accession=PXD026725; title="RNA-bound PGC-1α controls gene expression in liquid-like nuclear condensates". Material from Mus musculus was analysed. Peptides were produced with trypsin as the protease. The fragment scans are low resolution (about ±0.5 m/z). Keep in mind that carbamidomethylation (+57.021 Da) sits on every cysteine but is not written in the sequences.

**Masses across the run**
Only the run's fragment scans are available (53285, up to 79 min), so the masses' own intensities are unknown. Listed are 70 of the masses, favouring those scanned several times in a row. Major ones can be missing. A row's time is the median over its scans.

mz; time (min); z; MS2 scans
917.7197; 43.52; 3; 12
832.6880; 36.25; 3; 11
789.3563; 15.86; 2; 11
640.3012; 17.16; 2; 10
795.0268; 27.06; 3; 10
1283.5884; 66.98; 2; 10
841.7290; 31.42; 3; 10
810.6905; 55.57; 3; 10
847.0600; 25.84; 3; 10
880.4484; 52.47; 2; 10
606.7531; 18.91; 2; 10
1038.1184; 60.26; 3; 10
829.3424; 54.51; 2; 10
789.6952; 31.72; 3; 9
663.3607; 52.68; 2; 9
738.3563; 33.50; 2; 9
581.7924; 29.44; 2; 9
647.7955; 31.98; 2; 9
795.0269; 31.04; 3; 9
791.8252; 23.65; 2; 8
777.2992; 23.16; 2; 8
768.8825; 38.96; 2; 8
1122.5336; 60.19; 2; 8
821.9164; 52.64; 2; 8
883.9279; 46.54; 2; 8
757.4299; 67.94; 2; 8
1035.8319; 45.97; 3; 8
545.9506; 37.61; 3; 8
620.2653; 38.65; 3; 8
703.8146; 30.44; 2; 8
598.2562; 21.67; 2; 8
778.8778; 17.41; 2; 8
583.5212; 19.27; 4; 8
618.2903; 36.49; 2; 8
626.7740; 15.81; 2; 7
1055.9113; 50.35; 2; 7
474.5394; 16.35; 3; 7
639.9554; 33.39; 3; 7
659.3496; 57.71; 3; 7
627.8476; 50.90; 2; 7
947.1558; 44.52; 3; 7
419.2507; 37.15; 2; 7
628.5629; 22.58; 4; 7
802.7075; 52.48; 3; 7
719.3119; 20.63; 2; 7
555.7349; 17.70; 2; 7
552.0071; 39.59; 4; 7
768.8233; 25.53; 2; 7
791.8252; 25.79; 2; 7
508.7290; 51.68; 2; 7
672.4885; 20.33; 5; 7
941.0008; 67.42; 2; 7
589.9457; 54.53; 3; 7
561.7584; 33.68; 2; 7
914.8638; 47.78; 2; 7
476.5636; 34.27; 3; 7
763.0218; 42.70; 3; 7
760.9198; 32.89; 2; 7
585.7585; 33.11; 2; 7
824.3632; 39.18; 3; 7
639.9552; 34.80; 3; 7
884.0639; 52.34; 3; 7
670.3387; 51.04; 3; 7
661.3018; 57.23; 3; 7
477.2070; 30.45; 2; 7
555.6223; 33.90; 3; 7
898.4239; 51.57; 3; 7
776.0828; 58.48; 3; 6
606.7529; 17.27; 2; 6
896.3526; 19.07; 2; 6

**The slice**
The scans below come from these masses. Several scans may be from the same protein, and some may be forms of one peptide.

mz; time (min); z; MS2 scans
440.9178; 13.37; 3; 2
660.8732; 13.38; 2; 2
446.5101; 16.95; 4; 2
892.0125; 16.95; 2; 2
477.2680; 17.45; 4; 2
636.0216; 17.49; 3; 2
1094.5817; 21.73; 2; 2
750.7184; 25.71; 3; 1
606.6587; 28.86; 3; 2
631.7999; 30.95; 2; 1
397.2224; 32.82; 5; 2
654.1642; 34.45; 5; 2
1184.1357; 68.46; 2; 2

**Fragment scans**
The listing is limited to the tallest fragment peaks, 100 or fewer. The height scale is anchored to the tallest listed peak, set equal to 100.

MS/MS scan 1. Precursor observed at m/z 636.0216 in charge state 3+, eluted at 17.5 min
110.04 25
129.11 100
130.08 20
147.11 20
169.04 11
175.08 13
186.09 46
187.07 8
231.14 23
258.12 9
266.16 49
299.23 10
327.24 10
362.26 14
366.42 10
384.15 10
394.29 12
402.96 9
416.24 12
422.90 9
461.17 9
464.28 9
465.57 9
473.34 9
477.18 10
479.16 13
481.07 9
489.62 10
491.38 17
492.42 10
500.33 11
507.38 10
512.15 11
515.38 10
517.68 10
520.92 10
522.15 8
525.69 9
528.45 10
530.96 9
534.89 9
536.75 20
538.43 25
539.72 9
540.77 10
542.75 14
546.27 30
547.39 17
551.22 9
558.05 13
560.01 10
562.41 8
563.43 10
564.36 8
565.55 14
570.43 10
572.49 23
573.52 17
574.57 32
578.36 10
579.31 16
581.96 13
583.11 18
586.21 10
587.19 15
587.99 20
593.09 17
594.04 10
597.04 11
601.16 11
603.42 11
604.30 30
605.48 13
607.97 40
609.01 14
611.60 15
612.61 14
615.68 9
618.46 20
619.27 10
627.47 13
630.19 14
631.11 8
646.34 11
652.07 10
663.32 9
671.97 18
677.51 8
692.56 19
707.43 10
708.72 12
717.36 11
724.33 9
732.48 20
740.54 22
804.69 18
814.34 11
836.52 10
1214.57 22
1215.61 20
Plausible peptides:
#1 ANIKHKPGGGDVKIESQK (confidence 99%)
What each peak is:
| m/z | ion |
|---|---|
| 129.11 | y1-H2O |
| 186.09 | b2 |
| 607.97 | y12 2+ |
| 574.57 | y16 3+ |
| 546.27 | b5-H2O |
| 604.30 | y5 |
| 110.04 | immonium H |
| 538.43 | b11 2+ |
| 740.54 | y14 2+ |
| 1214.57 | y12 |
| 732.48 | y6 |
| 1215.61 | y12 13C |
| 587.99 | b12 2+ |
| 147.11 | y1 |
| 804.69 | y15 2+ |
| 671.97 | y13 2+ |
| 491.38 | y4 |
| 362.26 | y3 |
| 605.48 | y5 13C |
| 169.04 | b2-NH3 |
| 652.07 | b13 2+ |
| 299.23 | b3 |
| 530.96 | y10 2+ |
| 258.12 | y2-NH3 |
| 481.07 | b10 2+ |

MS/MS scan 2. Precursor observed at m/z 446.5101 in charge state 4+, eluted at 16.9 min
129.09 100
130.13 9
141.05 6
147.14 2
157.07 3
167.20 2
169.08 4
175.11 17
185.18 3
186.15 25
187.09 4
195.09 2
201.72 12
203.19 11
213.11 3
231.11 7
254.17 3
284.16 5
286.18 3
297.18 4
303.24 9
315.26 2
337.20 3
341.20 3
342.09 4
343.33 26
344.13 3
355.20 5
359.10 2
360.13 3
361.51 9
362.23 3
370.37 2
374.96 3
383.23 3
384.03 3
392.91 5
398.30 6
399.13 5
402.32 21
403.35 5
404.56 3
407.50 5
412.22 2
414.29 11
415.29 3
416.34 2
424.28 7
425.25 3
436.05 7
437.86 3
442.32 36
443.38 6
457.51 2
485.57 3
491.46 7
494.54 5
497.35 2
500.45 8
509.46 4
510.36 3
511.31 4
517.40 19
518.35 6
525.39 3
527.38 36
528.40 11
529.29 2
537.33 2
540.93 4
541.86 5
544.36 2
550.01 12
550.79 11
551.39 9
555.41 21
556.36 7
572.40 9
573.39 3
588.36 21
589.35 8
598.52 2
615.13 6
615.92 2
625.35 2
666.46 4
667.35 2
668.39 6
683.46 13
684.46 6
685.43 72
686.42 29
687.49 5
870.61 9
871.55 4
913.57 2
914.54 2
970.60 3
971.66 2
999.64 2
Plausible peptides:
#1 RPTSIKTEGKPADVKR (confidence 99%)
What each peak is:
| m/z | ion |
|---|---|
| 129.09 | a1 |
| 685.43 | y6 |
| 527.38 | a5 |
| 686.42 | y6 13C |
| 343.33 | y6 2+ |
| 555.41 | b5 |
| 402.32 | y3 |
| 588.36 | y5 |
| 517.40 | y4 |
| 175.11 | y1 |
| 683.46 | b6 |
| 201.72 | y3 2+ |
| 550.01 | b10 2+ |
| 414.29 | a4 |
| 303.24 | y2 |
| 870.61 | y8 |
| 556.36 | b5 13C |
| 424.28 | b4-H2O |
| 684.46 | b6 13C |
| 518.35 | y4 13C |
| 403.35 | y3 13C |
| 355.20 | b3 |
| 871.55 | y8 13C |
| 666.46 | b6-NH3 |
| 254.17 | b2 |
| 337.20 | b3-H2O |
| 970.60 | b9 |
| 913.57 | b8 |
| 999.64 | y9 |

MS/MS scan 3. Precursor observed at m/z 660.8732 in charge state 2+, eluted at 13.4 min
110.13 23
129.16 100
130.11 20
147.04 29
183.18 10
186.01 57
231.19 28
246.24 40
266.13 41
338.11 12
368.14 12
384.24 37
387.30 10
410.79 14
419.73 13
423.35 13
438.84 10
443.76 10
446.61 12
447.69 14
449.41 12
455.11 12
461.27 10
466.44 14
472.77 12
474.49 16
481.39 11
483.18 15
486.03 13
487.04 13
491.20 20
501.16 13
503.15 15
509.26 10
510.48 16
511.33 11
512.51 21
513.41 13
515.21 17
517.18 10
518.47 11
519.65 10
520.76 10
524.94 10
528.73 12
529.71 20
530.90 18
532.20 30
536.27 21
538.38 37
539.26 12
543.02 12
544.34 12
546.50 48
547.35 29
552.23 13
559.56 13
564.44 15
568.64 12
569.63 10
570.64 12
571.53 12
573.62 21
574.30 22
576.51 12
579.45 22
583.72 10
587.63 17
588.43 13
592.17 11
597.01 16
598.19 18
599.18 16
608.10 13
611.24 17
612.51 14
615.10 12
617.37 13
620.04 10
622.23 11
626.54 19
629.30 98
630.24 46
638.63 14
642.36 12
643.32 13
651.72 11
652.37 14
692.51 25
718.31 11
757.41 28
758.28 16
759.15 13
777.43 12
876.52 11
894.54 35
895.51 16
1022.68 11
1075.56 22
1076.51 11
Against scan 1, the neutral mass is about 585.31 Da lighter. Recurring here: scan 1's b2, b11 2+ and y1. Moved by the same mass: that scan's y12 to 629.30 (y7 here).
Plausible peptides:
#1 ANIKHKPGGGDVK (confidence 99%)
What each peak is:
| m/z | ion |
|---|---|
| 129.16 | y1-H2O |
| 629.30 | y7 |
| 186.01 | b2 |
| 546.50 | b5-H2O |
| 630.24 | y7 13C |
| 246.24 | y2 |
| 538.38 | b11 2+ |
| 894.54 | y9 |
| 532.20 | y6 |
| 147.04 | y1 |
| 757.41 | y8 |
| 692.51 | b6 |
| 110.13 | immonium H |
| 1075.56 | b11 |
| 536.27 | a5 |
| 758.28 | y8 13C |
| 895.51 | y9 13C |
| 564.44 | b5 |
| 1022.68 | y10 |
| 1076.51 | b11 13C |

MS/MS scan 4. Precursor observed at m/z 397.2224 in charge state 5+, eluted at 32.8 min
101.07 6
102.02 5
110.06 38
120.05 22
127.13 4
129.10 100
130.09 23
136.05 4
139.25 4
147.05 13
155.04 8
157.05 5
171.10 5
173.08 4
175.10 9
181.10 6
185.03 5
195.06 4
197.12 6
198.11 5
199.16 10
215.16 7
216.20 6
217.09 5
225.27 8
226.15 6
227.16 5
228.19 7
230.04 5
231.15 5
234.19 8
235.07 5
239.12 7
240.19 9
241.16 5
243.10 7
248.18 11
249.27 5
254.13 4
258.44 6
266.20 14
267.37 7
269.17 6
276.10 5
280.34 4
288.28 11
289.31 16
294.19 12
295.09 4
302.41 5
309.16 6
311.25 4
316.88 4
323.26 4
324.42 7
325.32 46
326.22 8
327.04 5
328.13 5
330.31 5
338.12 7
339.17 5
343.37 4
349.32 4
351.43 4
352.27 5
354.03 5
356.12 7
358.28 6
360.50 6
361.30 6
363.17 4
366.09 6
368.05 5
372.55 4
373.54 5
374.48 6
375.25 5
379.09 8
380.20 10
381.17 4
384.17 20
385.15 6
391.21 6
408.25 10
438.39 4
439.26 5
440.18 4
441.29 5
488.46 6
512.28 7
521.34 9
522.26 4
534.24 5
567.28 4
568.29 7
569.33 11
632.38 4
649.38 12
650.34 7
Plausible peptides:
#1 HKPGGGDVKIESQKLNFK (confidence 99%)
What each peak is:
| m/z | ion |
|---|---|
| 129.10 | y1-H2O |
| 325.32 | b7 2+ or y5 2+ |
| 110.06 | immonium H |
| 120.05 | immonium F |
| 266.20 | b2 |
| 147.05 | y1 |
| 294.19 | y2 |
| 649.38 | y5 |
| 248.18 | b2-H2O |
| 408.25 | y3 |
| 521.34 | y4 |
| 522.26 | y4 13C |

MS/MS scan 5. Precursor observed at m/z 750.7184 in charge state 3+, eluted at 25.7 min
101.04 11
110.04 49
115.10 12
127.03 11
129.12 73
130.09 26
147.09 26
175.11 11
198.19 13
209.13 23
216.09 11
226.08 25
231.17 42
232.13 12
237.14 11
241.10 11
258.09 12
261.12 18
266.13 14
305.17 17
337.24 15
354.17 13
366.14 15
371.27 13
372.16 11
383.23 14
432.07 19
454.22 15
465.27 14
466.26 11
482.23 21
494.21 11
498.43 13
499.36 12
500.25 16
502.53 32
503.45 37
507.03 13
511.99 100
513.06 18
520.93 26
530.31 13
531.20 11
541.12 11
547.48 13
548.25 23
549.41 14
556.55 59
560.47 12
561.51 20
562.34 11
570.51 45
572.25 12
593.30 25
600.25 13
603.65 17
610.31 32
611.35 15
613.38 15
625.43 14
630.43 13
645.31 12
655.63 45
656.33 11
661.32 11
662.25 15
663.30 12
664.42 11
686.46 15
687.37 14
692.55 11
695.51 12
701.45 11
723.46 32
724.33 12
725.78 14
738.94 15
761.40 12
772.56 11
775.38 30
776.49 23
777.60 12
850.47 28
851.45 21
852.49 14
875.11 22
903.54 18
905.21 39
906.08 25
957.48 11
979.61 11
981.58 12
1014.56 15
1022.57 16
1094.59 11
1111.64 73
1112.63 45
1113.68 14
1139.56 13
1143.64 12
Plausible peptides:
#1 CGSKDNIKHVPGGGNVQIQNK (confidence 99%)
What each peak is:
| m/z | ion |
|---|---|
| 129.12 | y1-H2O |
| 1111.64 | y11 |
| 556.55 | y11 2+ |
| 110.04 | immonium H |
| 570.51 | b10 2+ |
| 1112.63 | y11 13C |
| 610.31 | b11-H2O 2+ or b11-NH3 2+ |
| 775.38 | b7 |
| 147.09 | y1 |
| 520.93 | b9 2+ |
| 548.25 | b5 |
| 875.11 | b17 2+ |
| 903.54 | b8 |
| 261.12 | y2 |
| 305.17 | b3 |
| 613.38 | y5-NH3 |
| 662.25 | b6 |
| 1014.56 | y10 |
| 630.43 | y5 |
| 371.27 | y3-H2O |
| 1139.56 | b10 |
| 761.40 | b15 2+ |
| 957.48 | y9 |

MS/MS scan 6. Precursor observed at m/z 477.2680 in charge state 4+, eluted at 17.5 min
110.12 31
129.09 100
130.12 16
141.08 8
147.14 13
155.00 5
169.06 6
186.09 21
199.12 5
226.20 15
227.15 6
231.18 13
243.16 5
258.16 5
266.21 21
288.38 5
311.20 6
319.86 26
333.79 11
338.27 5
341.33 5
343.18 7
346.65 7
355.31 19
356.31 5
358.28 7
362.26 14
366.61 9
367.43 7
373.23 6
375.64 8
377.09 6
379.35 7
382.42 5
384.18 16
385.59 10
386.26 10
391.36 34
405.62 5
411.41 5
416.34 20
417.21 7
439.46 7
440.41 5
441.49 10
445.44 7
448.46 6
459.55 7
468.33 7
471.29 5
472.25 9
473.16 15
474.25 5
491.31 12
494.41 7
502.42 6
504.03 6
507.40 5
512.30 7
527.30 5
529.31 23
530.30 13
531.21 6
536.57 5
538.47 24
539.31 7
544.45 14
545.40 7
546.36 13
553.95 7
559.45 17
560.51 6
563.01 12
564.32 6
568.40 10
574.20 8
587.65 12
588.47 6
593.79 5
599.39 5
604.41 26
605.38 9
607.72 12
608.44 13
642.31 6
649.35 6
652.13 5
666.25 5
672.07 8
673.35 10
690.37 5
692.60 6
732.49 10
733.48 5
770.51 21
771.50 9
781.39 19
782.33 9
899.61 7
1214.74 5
The same neutral mass as scan 1, at another charge and at about the same time. Recurring here: scan 1's y1, y3, y4, y5, y6, y12, y12 2+ and y13 2+.
Plausible peptides:
#1 ANIKHKPGGGDVKIESQK (confidence 99%)
What each peak is:
| m/z | ion |
|---|---|
| 129.09 | y1-H2O |
| 110.12 | immonium H |
| 604.41 | y5 |
| 538.47 | b11 2+ |
| 529.31 | b11-H2O 2+ |
| 186.09 | b2 |
| 416.34 | y7 2+ |
| 559.45 | y11 2+ |
| 362.26 | y3 |
| 147.14 | y1 |
| 546.36 | b5-H2O |
| 587.65 | b17 3+ or b12 2+ |
| 607.72 | y12 2+ |
| 491.31 | y4 |
| 732.49 | y6 |
| 605.38 | y5 13C |
| 672.07 | y13 2+ |
| 692.60 | b6 |
| 169.06 | b2-NH3 |
| 502.42 | y9 2+ |
| 564.32 | b5 |
| 652.13 | b13 2+ |
| 1214.74 | y12 |
| 258.16 | y2-NH3 |
| 733.48 | y6 13C |

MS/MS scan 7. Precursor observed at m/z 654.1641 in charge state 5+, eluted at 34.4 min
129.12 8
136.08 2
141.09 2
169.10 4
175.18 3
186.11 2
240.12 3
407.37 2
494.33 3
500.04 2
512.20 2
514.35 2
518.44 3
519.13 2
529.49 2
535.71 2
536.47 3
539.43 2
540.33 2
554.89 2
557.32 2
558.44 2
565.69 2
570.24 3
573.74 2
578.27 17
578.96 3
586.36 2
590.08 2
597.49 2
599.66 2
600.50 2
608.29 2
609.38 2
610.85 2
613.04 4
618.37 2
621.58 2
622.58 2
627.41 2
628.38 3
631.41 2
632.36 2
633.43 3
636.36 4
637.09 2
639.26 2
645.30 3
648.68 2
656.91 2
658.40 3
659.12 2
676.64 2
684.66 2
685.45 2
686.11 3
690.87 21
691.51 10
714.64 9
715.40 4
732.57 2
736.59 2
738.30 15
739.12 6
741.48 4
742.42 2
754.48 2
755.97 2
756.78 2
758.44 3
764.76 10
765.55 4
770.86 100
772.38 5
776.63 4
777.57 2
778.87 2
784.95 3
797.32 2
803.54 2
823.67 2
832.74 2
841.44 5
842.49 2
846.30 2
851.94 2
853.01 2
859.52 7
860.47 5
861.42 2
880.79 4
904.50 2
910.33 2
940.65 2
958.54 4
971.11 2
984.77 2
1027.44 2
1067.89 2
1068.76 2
Plausible peptides:
#1 KPMSLASGSVPAAPHKRPAAATATARPSTLPAR (confidence 99%)
What each peak is:
| m/z | ion |
|---|---|
| 770.86 | y23 3+ |
| 690.87 | y20 3+ |
| 738.30 | y22 3+ |
| 764.76 | y23-H2O 3+ or y23-NH3 3+ |
| 714.64 | y21 3+ |
| 859.52 | b9 |
| 841.44 | b9-H2O |
| 772.38 | b8 |
| 860.47 | b9 13C |
| 776.63 | y16 2+ |
| 741.48 | y7 |
| 958.54 | b10 |
| 628.38 | b6 |
| 175.18 | y1 |
| 656.91 | y13 2+ |
| 742.42 | y7 13C |

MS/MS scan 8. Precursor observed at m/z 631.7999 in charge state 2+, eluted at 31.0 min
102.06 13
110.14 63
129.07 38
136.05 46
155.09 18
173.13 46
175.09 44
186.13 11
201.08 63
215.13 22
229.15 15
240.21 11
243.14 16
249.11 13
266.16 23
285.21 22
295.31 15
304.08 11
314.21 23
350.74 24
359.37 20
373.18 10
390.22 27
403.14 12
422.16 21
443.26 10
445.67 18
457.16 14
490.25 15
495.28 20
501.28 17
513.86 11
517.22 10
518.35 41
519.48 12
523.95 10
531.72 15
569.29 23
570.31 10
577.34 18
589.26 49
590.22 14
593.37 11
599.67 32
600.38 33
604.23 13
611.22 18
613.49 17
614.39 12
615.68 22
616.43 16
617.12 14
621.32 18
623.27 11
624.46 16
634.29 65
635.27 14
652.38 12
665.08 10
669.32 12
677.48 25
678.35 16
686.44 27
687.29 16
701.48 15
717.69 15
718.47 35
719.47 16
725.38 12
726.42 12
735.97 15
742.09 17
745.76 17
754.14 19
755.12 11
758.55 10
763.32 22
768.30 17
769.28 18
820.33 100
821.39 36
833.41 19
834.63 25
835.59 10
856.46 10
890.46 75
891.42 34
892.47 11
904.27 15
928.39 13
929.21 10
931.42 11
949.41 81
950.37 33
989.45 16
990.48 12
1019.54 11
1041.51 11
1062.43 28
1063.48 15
Plausible peptides:
#1 SLLEGEGSSGGGGR (confidence 95%)
What each peak is:
| m/z | ion |
|---|---|
| 820.33 | y10 |
| 949.41 | y11 |
| 634.29 | y8 |
| 201.08 | b2 |
| 173.13 | a2 |
| 175.09 | y1 |
| 821.39 | y10 13C |
| 950.37 | y11 13C |
| 1062.43 | y12 |
| 314.21 | b3 |
| 763.32 | y9 |
| 215.13 | y2-NH3 |
| 577.34 | y7 |
| 611.22 | b6-H2O |
| 490.25 | y6 |
| 1063.48 | y12 13C |
| 531.72 | y12 2+ |
| 635.27 | y8 13C |
| 403.14 | y5 |
| 443.26 | b4 |

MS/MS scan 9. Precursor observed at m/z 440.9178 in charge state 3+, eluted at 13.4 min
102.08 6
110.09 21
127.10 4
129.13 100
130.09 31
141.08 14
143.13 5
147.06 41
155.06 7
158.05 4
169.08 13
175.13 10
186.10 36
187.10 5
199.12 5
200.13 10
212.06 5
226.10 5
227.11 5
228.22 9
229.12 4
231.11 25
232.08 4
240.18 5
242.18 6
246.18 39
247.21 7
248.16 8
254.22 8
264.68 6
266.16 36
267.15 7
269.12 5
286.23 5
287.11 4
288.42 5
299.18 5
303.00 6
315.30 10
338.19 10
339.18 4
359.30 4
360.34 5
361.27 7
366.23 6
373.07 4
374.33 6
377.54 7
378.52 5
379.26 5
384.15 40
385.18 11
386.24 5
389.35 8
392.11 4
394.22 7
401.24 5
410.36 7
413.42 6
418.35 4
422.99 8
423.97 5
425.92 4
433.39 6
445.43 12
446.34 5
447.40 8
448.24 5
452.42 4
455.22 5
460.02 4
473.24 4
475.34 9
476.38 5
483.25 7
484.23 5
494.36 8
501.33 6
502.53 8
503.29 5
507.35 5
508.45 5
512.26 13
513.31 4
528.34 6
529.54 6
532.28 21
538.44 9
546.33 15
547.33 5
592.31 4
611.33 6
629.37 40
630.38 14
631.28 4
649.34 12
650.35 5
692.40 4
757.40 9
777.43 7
The same neutral mass as scan 3, at another charge and at about the same time. Recurring here: scan 3's b2, b6, b11 2+, y1, y2, y6, y7 and y8.
Plausible peptides:
#1 ANIKHKPGGGDVK (confidence 99%)
What each peak is:
| m/z | ion |
|---|---|
| 129.13 | y1-H2O |
| 147.06 | y1 |
| 629.37 | y7 |
| 246.18 | y2 |
| 186.10 | b2 |
| 532.28 | y6 |
| 110.09 | immonium H |
| 546.33 | b5-H2O |
| 630.38 | y7 13C |
| 512.26 | y10 2+ |
| 169.08 | b2-NH3 |
| 338.19 | b6-NH3 2+ or b6-H2O 2+ |
| 315.30 | y7 2+ |
| 475.34 | y5 |
| 538.44 | b11 2+ |
| 757.40 | y8 |
| 228.22 | y2-H2O |
| 361.27 | y3 |
| 299.18 | b3 |
| 158.05 | a2 |
| 692.40 | b6 |

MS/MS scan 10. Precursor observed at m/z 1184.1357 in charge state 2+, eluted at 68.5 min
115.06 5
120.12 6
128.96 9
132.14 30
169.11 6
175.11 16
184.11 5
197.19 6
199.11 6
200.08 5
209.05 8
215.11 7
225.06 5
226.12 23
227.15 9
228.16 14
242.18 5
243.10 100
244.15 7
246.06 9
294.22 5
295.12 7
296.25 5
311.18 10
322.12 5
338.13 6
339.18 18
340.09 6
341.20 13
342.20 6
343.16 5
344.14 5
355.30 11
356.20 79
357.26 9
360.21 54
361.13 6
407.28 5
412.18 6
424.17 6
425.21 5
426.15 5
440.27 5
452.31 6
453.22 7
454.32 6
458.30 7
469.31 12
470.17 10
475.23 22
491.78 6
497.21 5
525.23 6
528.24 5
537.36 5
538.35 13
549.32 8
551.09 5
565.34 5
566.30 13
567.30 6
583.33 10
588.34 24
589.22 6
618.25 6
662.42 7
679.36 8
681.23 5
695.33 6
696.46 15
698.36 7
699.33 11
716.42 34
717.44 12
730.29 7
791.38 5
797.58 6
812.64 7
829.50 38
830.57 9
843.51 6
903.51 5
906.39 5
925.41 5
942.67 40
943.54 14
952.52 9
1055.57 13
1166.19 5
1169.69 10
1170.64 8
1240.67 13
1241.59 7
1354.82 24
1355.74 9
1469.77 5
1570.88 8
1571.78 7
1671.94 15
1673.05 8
Plausible peptides:
#1 NQILNLTTDNANILLQIDNAR (confidence 99%)
What each peak is:
| m/z | ion |
|---|---|
| 243.10 | b2 |
| 356.20 | b3 |
| 360.21 | y3 |
| 942.67 | y8 |
| 829.50 | y7 |
| 716.42 | y6 |
| 588.34 | y5 |
| 1354.82 | y12 |
| 226.12 | b2-NH3 |
| 475.23 | y4 |
| 339.18 | b3-NH3 |
| 175.11 | y1 |
| 696.46 | b6 |
| 1671.94 | y15 |
| 228.16 | y2-H2O |
| 943.54 | y8 13C |
| 1240.67 | y11 |
| 1055.57 | y9 |
| 566.30 | b5-NH3 |
| 717.44 | y6 13C |
| 469.31 | b4 |
| 699.33 | y6-NH3 |
| 1169.69 | y10 |
| 583.33 | b5 |
| 246.06 | y2 |
| 357.26 | b3 13C |
| 830.57 | y7 13C |
| 1355.74 | y12 13C |
| 679.36 | b6-NH3 |
| 1170.64 | y10 13C |
| 1673.05 | y15 13C |
| 1570.88 | y14 |
| 1241.59 | y11 13C |
| 215.11 | a2 |
| 1571.78 | y14 13C |
| 698.36 | y6-H2O |
| 458.30 | y4-NH3 |
| 589.22 | y5 13C |
| 361.13 | y3 13C |
| 338.13 | b3-H2O |
| 797.58 | b7 |
| 452.31 | b4-NH3 |
| 567.30 | b5-NH3 13C |
| 1469.77 | y13 |
| 565.34 | b5-H2O |
| 225.06 | b2-H2O |

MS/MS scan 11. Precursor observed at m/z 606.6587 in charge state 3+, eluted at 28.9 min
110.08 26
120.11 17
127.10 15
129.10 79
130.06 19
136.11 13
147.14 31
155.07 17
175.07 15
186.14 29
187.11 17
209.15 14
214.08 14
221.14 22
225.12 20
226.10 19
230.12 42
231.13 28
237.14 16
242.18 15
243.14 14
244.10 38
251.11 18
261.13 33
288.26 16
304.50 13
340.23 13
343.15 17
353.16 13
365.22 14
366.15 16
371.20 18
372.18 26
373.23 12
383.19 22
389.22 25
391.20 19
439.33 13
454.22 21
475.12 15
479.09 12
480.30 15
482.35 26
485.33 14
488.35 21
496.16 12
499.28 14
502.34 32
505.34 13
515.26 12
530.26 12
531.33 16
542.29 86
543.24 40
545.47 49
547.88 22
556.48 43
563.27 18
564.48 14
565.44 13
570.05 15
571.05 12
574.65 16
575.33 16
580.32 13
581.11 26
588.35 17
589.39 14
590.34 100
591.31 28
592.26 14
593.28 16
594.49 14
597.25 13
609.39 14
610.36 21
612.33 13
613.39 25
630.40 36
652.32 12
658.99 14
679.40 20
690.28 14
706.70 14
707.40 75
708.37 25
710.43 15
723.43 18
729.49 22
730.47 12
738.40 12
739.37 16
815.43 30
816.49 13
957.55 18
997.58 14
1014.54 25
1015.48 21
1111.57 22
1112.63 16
Relative to scan 5, this peptide measures about 432.18 Da lighter. Shared peaks include scan 5's y1, y2, y5, y9, y10, y11 and y11 2+. Moved by the same mass, divided by the ion's charge: that scan's b6 to 230.12 (b2 here), b7 to 343.15 (b3 here), b10 to 707.40 (b6 here), b15 2+ to 545.47 (b11 2+ here), b17 2+ to 658.99 (b13 2+ here).
Plausible peptides:
#1 DNIKHVPGGGNVQIQNK (confidence 99%)
What each peak is:
| m/z | ion |
|---|---|
| 590.34 | b5-H2O |
| 129.10 | y1-H2O |
| 707.40 | b6 |
| 545.47 | b11 2+ |
| 556.48 | y11 2+ |
| 230.12 | b2 |
| 630.40 | y5 |
| 261.13 | y2 |
| 502.34 | y4 |
| 147.14 | y1 |
| 372.18 | y3-NH3 |
| 110.08 | immonium H |
| 389.22 | y3 |
| 708.37 | b6 13C |
| 1014.54 | y10 |
| 613.39 | y5-NH3 |
| 729.49 | y6 |
| 1111.57 | y11 |
| 488.35 | b10 2+ |
| 454.22 | b4-NH3 |
| 371.20 | y3-H2O |
| 957.55 | y9 |
| 343.15 | b3 |
| 1112.63 | y11 13C |
| 485.33 | y4-NH3 |
| 658.99 | b13 2+ |
| 612.33 | y5-H2O |
| 738.40 | y14 2+ |
| 730.47 | y6 13C |

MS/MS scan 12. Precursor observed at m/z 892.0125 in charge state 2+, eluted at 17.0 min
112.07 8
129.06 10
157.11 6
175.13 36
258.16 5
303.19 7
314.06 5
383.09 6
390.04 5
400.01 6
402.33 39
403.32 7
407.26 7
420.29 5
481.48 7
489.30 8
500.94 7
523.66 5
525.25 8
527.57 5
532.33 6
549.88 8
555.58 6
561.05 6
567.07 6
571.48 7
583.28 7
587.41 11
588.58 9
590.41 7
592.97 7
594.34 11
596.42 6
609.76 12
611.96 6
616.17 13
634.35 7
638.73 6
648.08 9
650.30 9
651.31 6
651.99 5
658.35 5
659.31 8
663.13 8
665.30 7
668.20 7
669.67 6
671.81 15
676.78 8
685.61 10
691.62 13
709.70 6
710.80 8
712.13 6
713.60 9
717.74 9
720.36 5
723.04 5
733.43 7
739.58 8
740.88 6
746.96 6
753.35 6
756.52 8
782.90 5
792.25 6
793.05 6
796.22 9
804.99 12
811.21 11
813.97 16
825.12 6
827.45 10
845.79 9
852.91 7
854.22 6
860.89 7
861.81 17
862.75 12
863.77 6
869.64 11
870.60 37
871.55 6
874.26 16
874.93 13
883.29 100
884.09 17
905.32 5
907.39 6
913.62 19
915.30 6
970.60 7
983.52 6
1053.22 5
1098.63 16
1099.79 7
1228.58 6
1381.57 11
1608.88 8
The same neutral mass as scan 2, in a different charge state and at about the same time. Shared peaks include scan 2's b8, b9, b10 2+, y1, y2, y3, y6 and y8.
Plausible peptides:
#1 RPTSIKTEGKPADVKR (confidence 99%)
What each peak is:
| m/z | ion |
|---|---|
| 883.29 | precursor-H2O 2+ |
| 402.33 | y3 |
| 870.60 | y8 |
| 175.13 | y1 |
| 913.62 | b8 |
| 813.97 | y15 2+ |
| 1098.63 | b10 |
| 671.81 | y12 2+ |
| 691.62 | b13 2+ |
| 804.99 | b15 2+ or y15-H2O 2+ |
| 1381.57 | b13 |
| 685.61 | y6 |
| 129.06 | a1 |
| 549.88 | b10 2+ |
| 756.52 | a7 |
| 1099.79 | b10 13C |
| 303.19 | y2 |
| 571.48 | y5-NH3 |
| 403.32 | y3 13C |
| 970.60 | b9 |
| 555.58 | b5 |
| 157.11 | y1-H2O |
| 871.55 | y8 13C |

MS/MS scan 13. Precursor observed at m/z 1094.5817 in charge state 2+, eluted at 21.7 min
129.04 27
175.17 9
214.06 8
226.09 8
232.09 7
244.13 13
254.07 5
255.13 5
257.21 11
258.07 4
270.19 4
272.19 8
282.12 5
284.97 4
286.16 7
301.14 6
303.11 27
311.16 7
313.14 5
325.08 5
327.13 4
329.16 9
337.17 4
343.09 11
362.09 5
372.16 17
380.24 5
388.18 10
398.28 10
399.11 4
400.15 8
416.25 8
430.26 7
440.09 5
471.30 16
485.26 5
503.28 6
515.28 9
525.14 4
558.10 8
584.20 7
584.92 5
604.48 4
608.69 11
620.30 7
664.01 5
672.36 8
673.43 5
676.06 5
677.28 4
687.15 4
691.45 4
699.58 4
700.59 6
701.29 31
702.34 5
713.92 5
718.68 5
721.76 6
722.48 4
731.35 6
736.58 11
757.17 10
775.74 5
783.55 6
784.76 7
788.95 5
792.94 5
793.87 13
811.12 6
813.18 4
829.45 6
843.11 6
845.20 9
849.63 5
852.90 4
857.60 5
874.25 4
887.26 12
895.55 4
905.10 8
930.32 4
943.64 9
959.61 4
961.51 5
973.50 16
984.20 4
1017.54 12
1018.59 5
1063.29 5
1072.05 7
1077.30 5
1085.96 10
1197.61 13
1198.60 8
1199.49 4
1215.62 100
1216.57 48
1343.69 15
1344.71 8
Plausible peptides:
#1 SSGALSVDKKPTSTKPSSSAPR (confidence 99%)
What each peak is:
| m/z | ion |
|---|---|
| 1215.62 | y12 |
| 1216.57 | y12 13C |
| 701.29 | y7 |
| 303.11 | b4 |
| 973.50 | b10 |
| 1343.69 | y13 |
| 793.87 | y15 2+ |
| 1197.61 | y12-H2O |
| 1017.54 | y10 |
| 887.26 | y17 2+ |
| 736.58 | y14 2+ |
| 343.09 | y3 |
| 398.28 | b5-H2O |
| 388.18 | a5 |
| 175.17 | y1 or b2 |
| 943.64 | y18 2+ |
| 416.25 | b5 |
| 272.19 | y2 |
| 214.06 | b3-H2O |
| 1344.71 | y13 13C |
| 232.09 | b3 |
| 584.20 | b7-H2O |
| 430.26 | y4 |
| 829.45 | y8 |
| 503.28 | b6 |
| 485.26 | b6-H2O |
| 255.13 | y2-NH3 |
| 702.34 | y7 13C |
| 1018.59 | y10 13C |

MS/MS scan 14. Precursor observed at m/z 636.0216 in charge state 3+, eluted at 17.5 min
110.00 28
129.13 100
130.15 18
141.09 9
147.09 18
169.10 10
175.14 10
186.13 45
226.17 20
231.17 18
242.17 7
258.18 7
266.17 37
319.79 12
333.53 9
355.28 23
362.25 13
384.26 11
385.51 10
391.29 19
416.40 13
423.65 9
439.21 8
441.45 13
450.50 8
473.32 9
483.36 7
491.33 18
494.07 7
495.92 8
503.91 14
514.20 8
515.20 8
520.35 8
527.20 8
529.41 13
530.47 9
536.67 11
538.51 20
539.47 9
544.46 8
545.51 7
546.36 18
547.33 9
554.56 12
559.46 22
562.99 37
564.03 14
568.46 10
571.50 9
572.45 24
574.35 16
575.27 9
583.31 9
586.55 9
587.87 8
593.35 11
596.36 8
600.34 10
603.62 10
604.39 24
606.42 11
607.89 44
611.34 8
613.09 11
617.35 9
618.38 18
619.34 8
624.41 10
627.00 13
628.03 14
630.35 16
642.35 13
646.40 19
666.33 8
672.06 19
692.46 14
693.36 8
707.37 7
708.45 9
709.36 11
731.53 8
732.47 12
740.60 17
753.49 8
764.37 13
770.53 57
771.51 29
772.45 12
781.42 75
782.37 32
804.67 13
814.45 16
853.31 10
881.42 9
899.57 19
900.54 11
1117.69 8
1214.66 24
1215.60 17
The same precursor as scan 1 and at about the same time. The peaks in common include scan 1's y4, y5, y6, y12, y12 2+, y13 2+, y14 2+ and y15 2+.
Plausible peptides:
#1 ANIKHKPGGGDVKIESQK (confidence 99%)
What each peak is:
| m/z | ion |
|---|---|
| 129.13 | y1-H2O |
| 186.13 | b2 |
| 607.89 | y12 2+ |
| 110.00 | immonium H |
| 604.39 | y5 |
| 1214.66 | y12 |
| 559.46 | y11 2+ |
| 538.51 | b11 2+ |
| 672.06 | y13 2+ |
| 546.36 | b5-H2O |
| 147.09 | y1 |
| 491.33 | y4 |
| 1215.60 | y12 13C |
| 740.60 | y14 2+ |
| 630.35 | precursor-H2O 3+ |
| 814.45 | y7-NH3 |
| 692.46 | b6 |
| 804.67 | y15 2+ |
| 416.40 | y7 2+ |
| 362.25 | y3 |
| 732.47 | y6 |
| 169.10 | b2-NH3 |
| 708.45 | b14 2+ |
| 587.87 | b12 2+ |
| 693.36 | b6 13C |
| 1117.69 | y11 |
| 731.53 | y14-H2O 2+ |
| 258.18 | y2-NH3 |

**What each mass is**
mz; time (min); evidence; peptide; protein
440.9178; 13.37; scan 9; ANIKHKPGGGDVK; Map4
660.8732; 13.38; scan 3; ANIKHKPGGGDVK; Map4
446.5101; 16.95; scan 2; RPTSIKTEGKPADVKR; Map4
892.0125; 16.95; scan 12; RPTSIKTEGKPADVKR; Map4
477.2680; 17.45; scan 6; ANIKHKPGGGDVKIESQK; Map4
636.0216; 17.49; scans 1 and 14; ANIKHKPGGGDVKIESQK; Map4
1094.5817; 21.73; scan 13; SSGALSVDKKPTSTKPSSSAPR; Map4
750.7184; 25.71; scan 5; CGSKDNIKHVPGGGNVQIQNK; Map4
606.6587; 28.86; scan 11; DNIKHVPGGGNVQIQNK; Map4
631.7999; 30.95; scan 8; SLLEGEGSSGGGGR; KRT10 of Homo sapiens (or a close relative), a contaminant
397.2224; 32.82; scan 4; HKPGGGDVKIESQKLNFK; Map4
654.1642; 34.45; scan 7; KPMSLASGSVPAAPHKRPAAATATARPSTLPAR; Map4
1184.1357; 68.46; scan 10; NQILNLTTDNANILLQIDNAR; KRT10 of Homo sapiens (or a close relative), a contaminant

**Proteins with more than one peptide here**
- Scans 1, 2, 3, 4, 5, 6, 7, 9, 11, 12, 13 and 14: 8 peptides of Microtubule-associated protein 4 (Map4, P27546). These scans cover residues 710-742, 806-821, 871-892, 981-1001 and 1016-1037 of its 1125 residues.
- Scans 8 and 10: 2 peptides of Keratin, type I cytoskeletal 10 (KRT10, P13645, Homo sapiens), a common contaminant. These scans cover residues 208-228 and 451-464 of its 584 residues.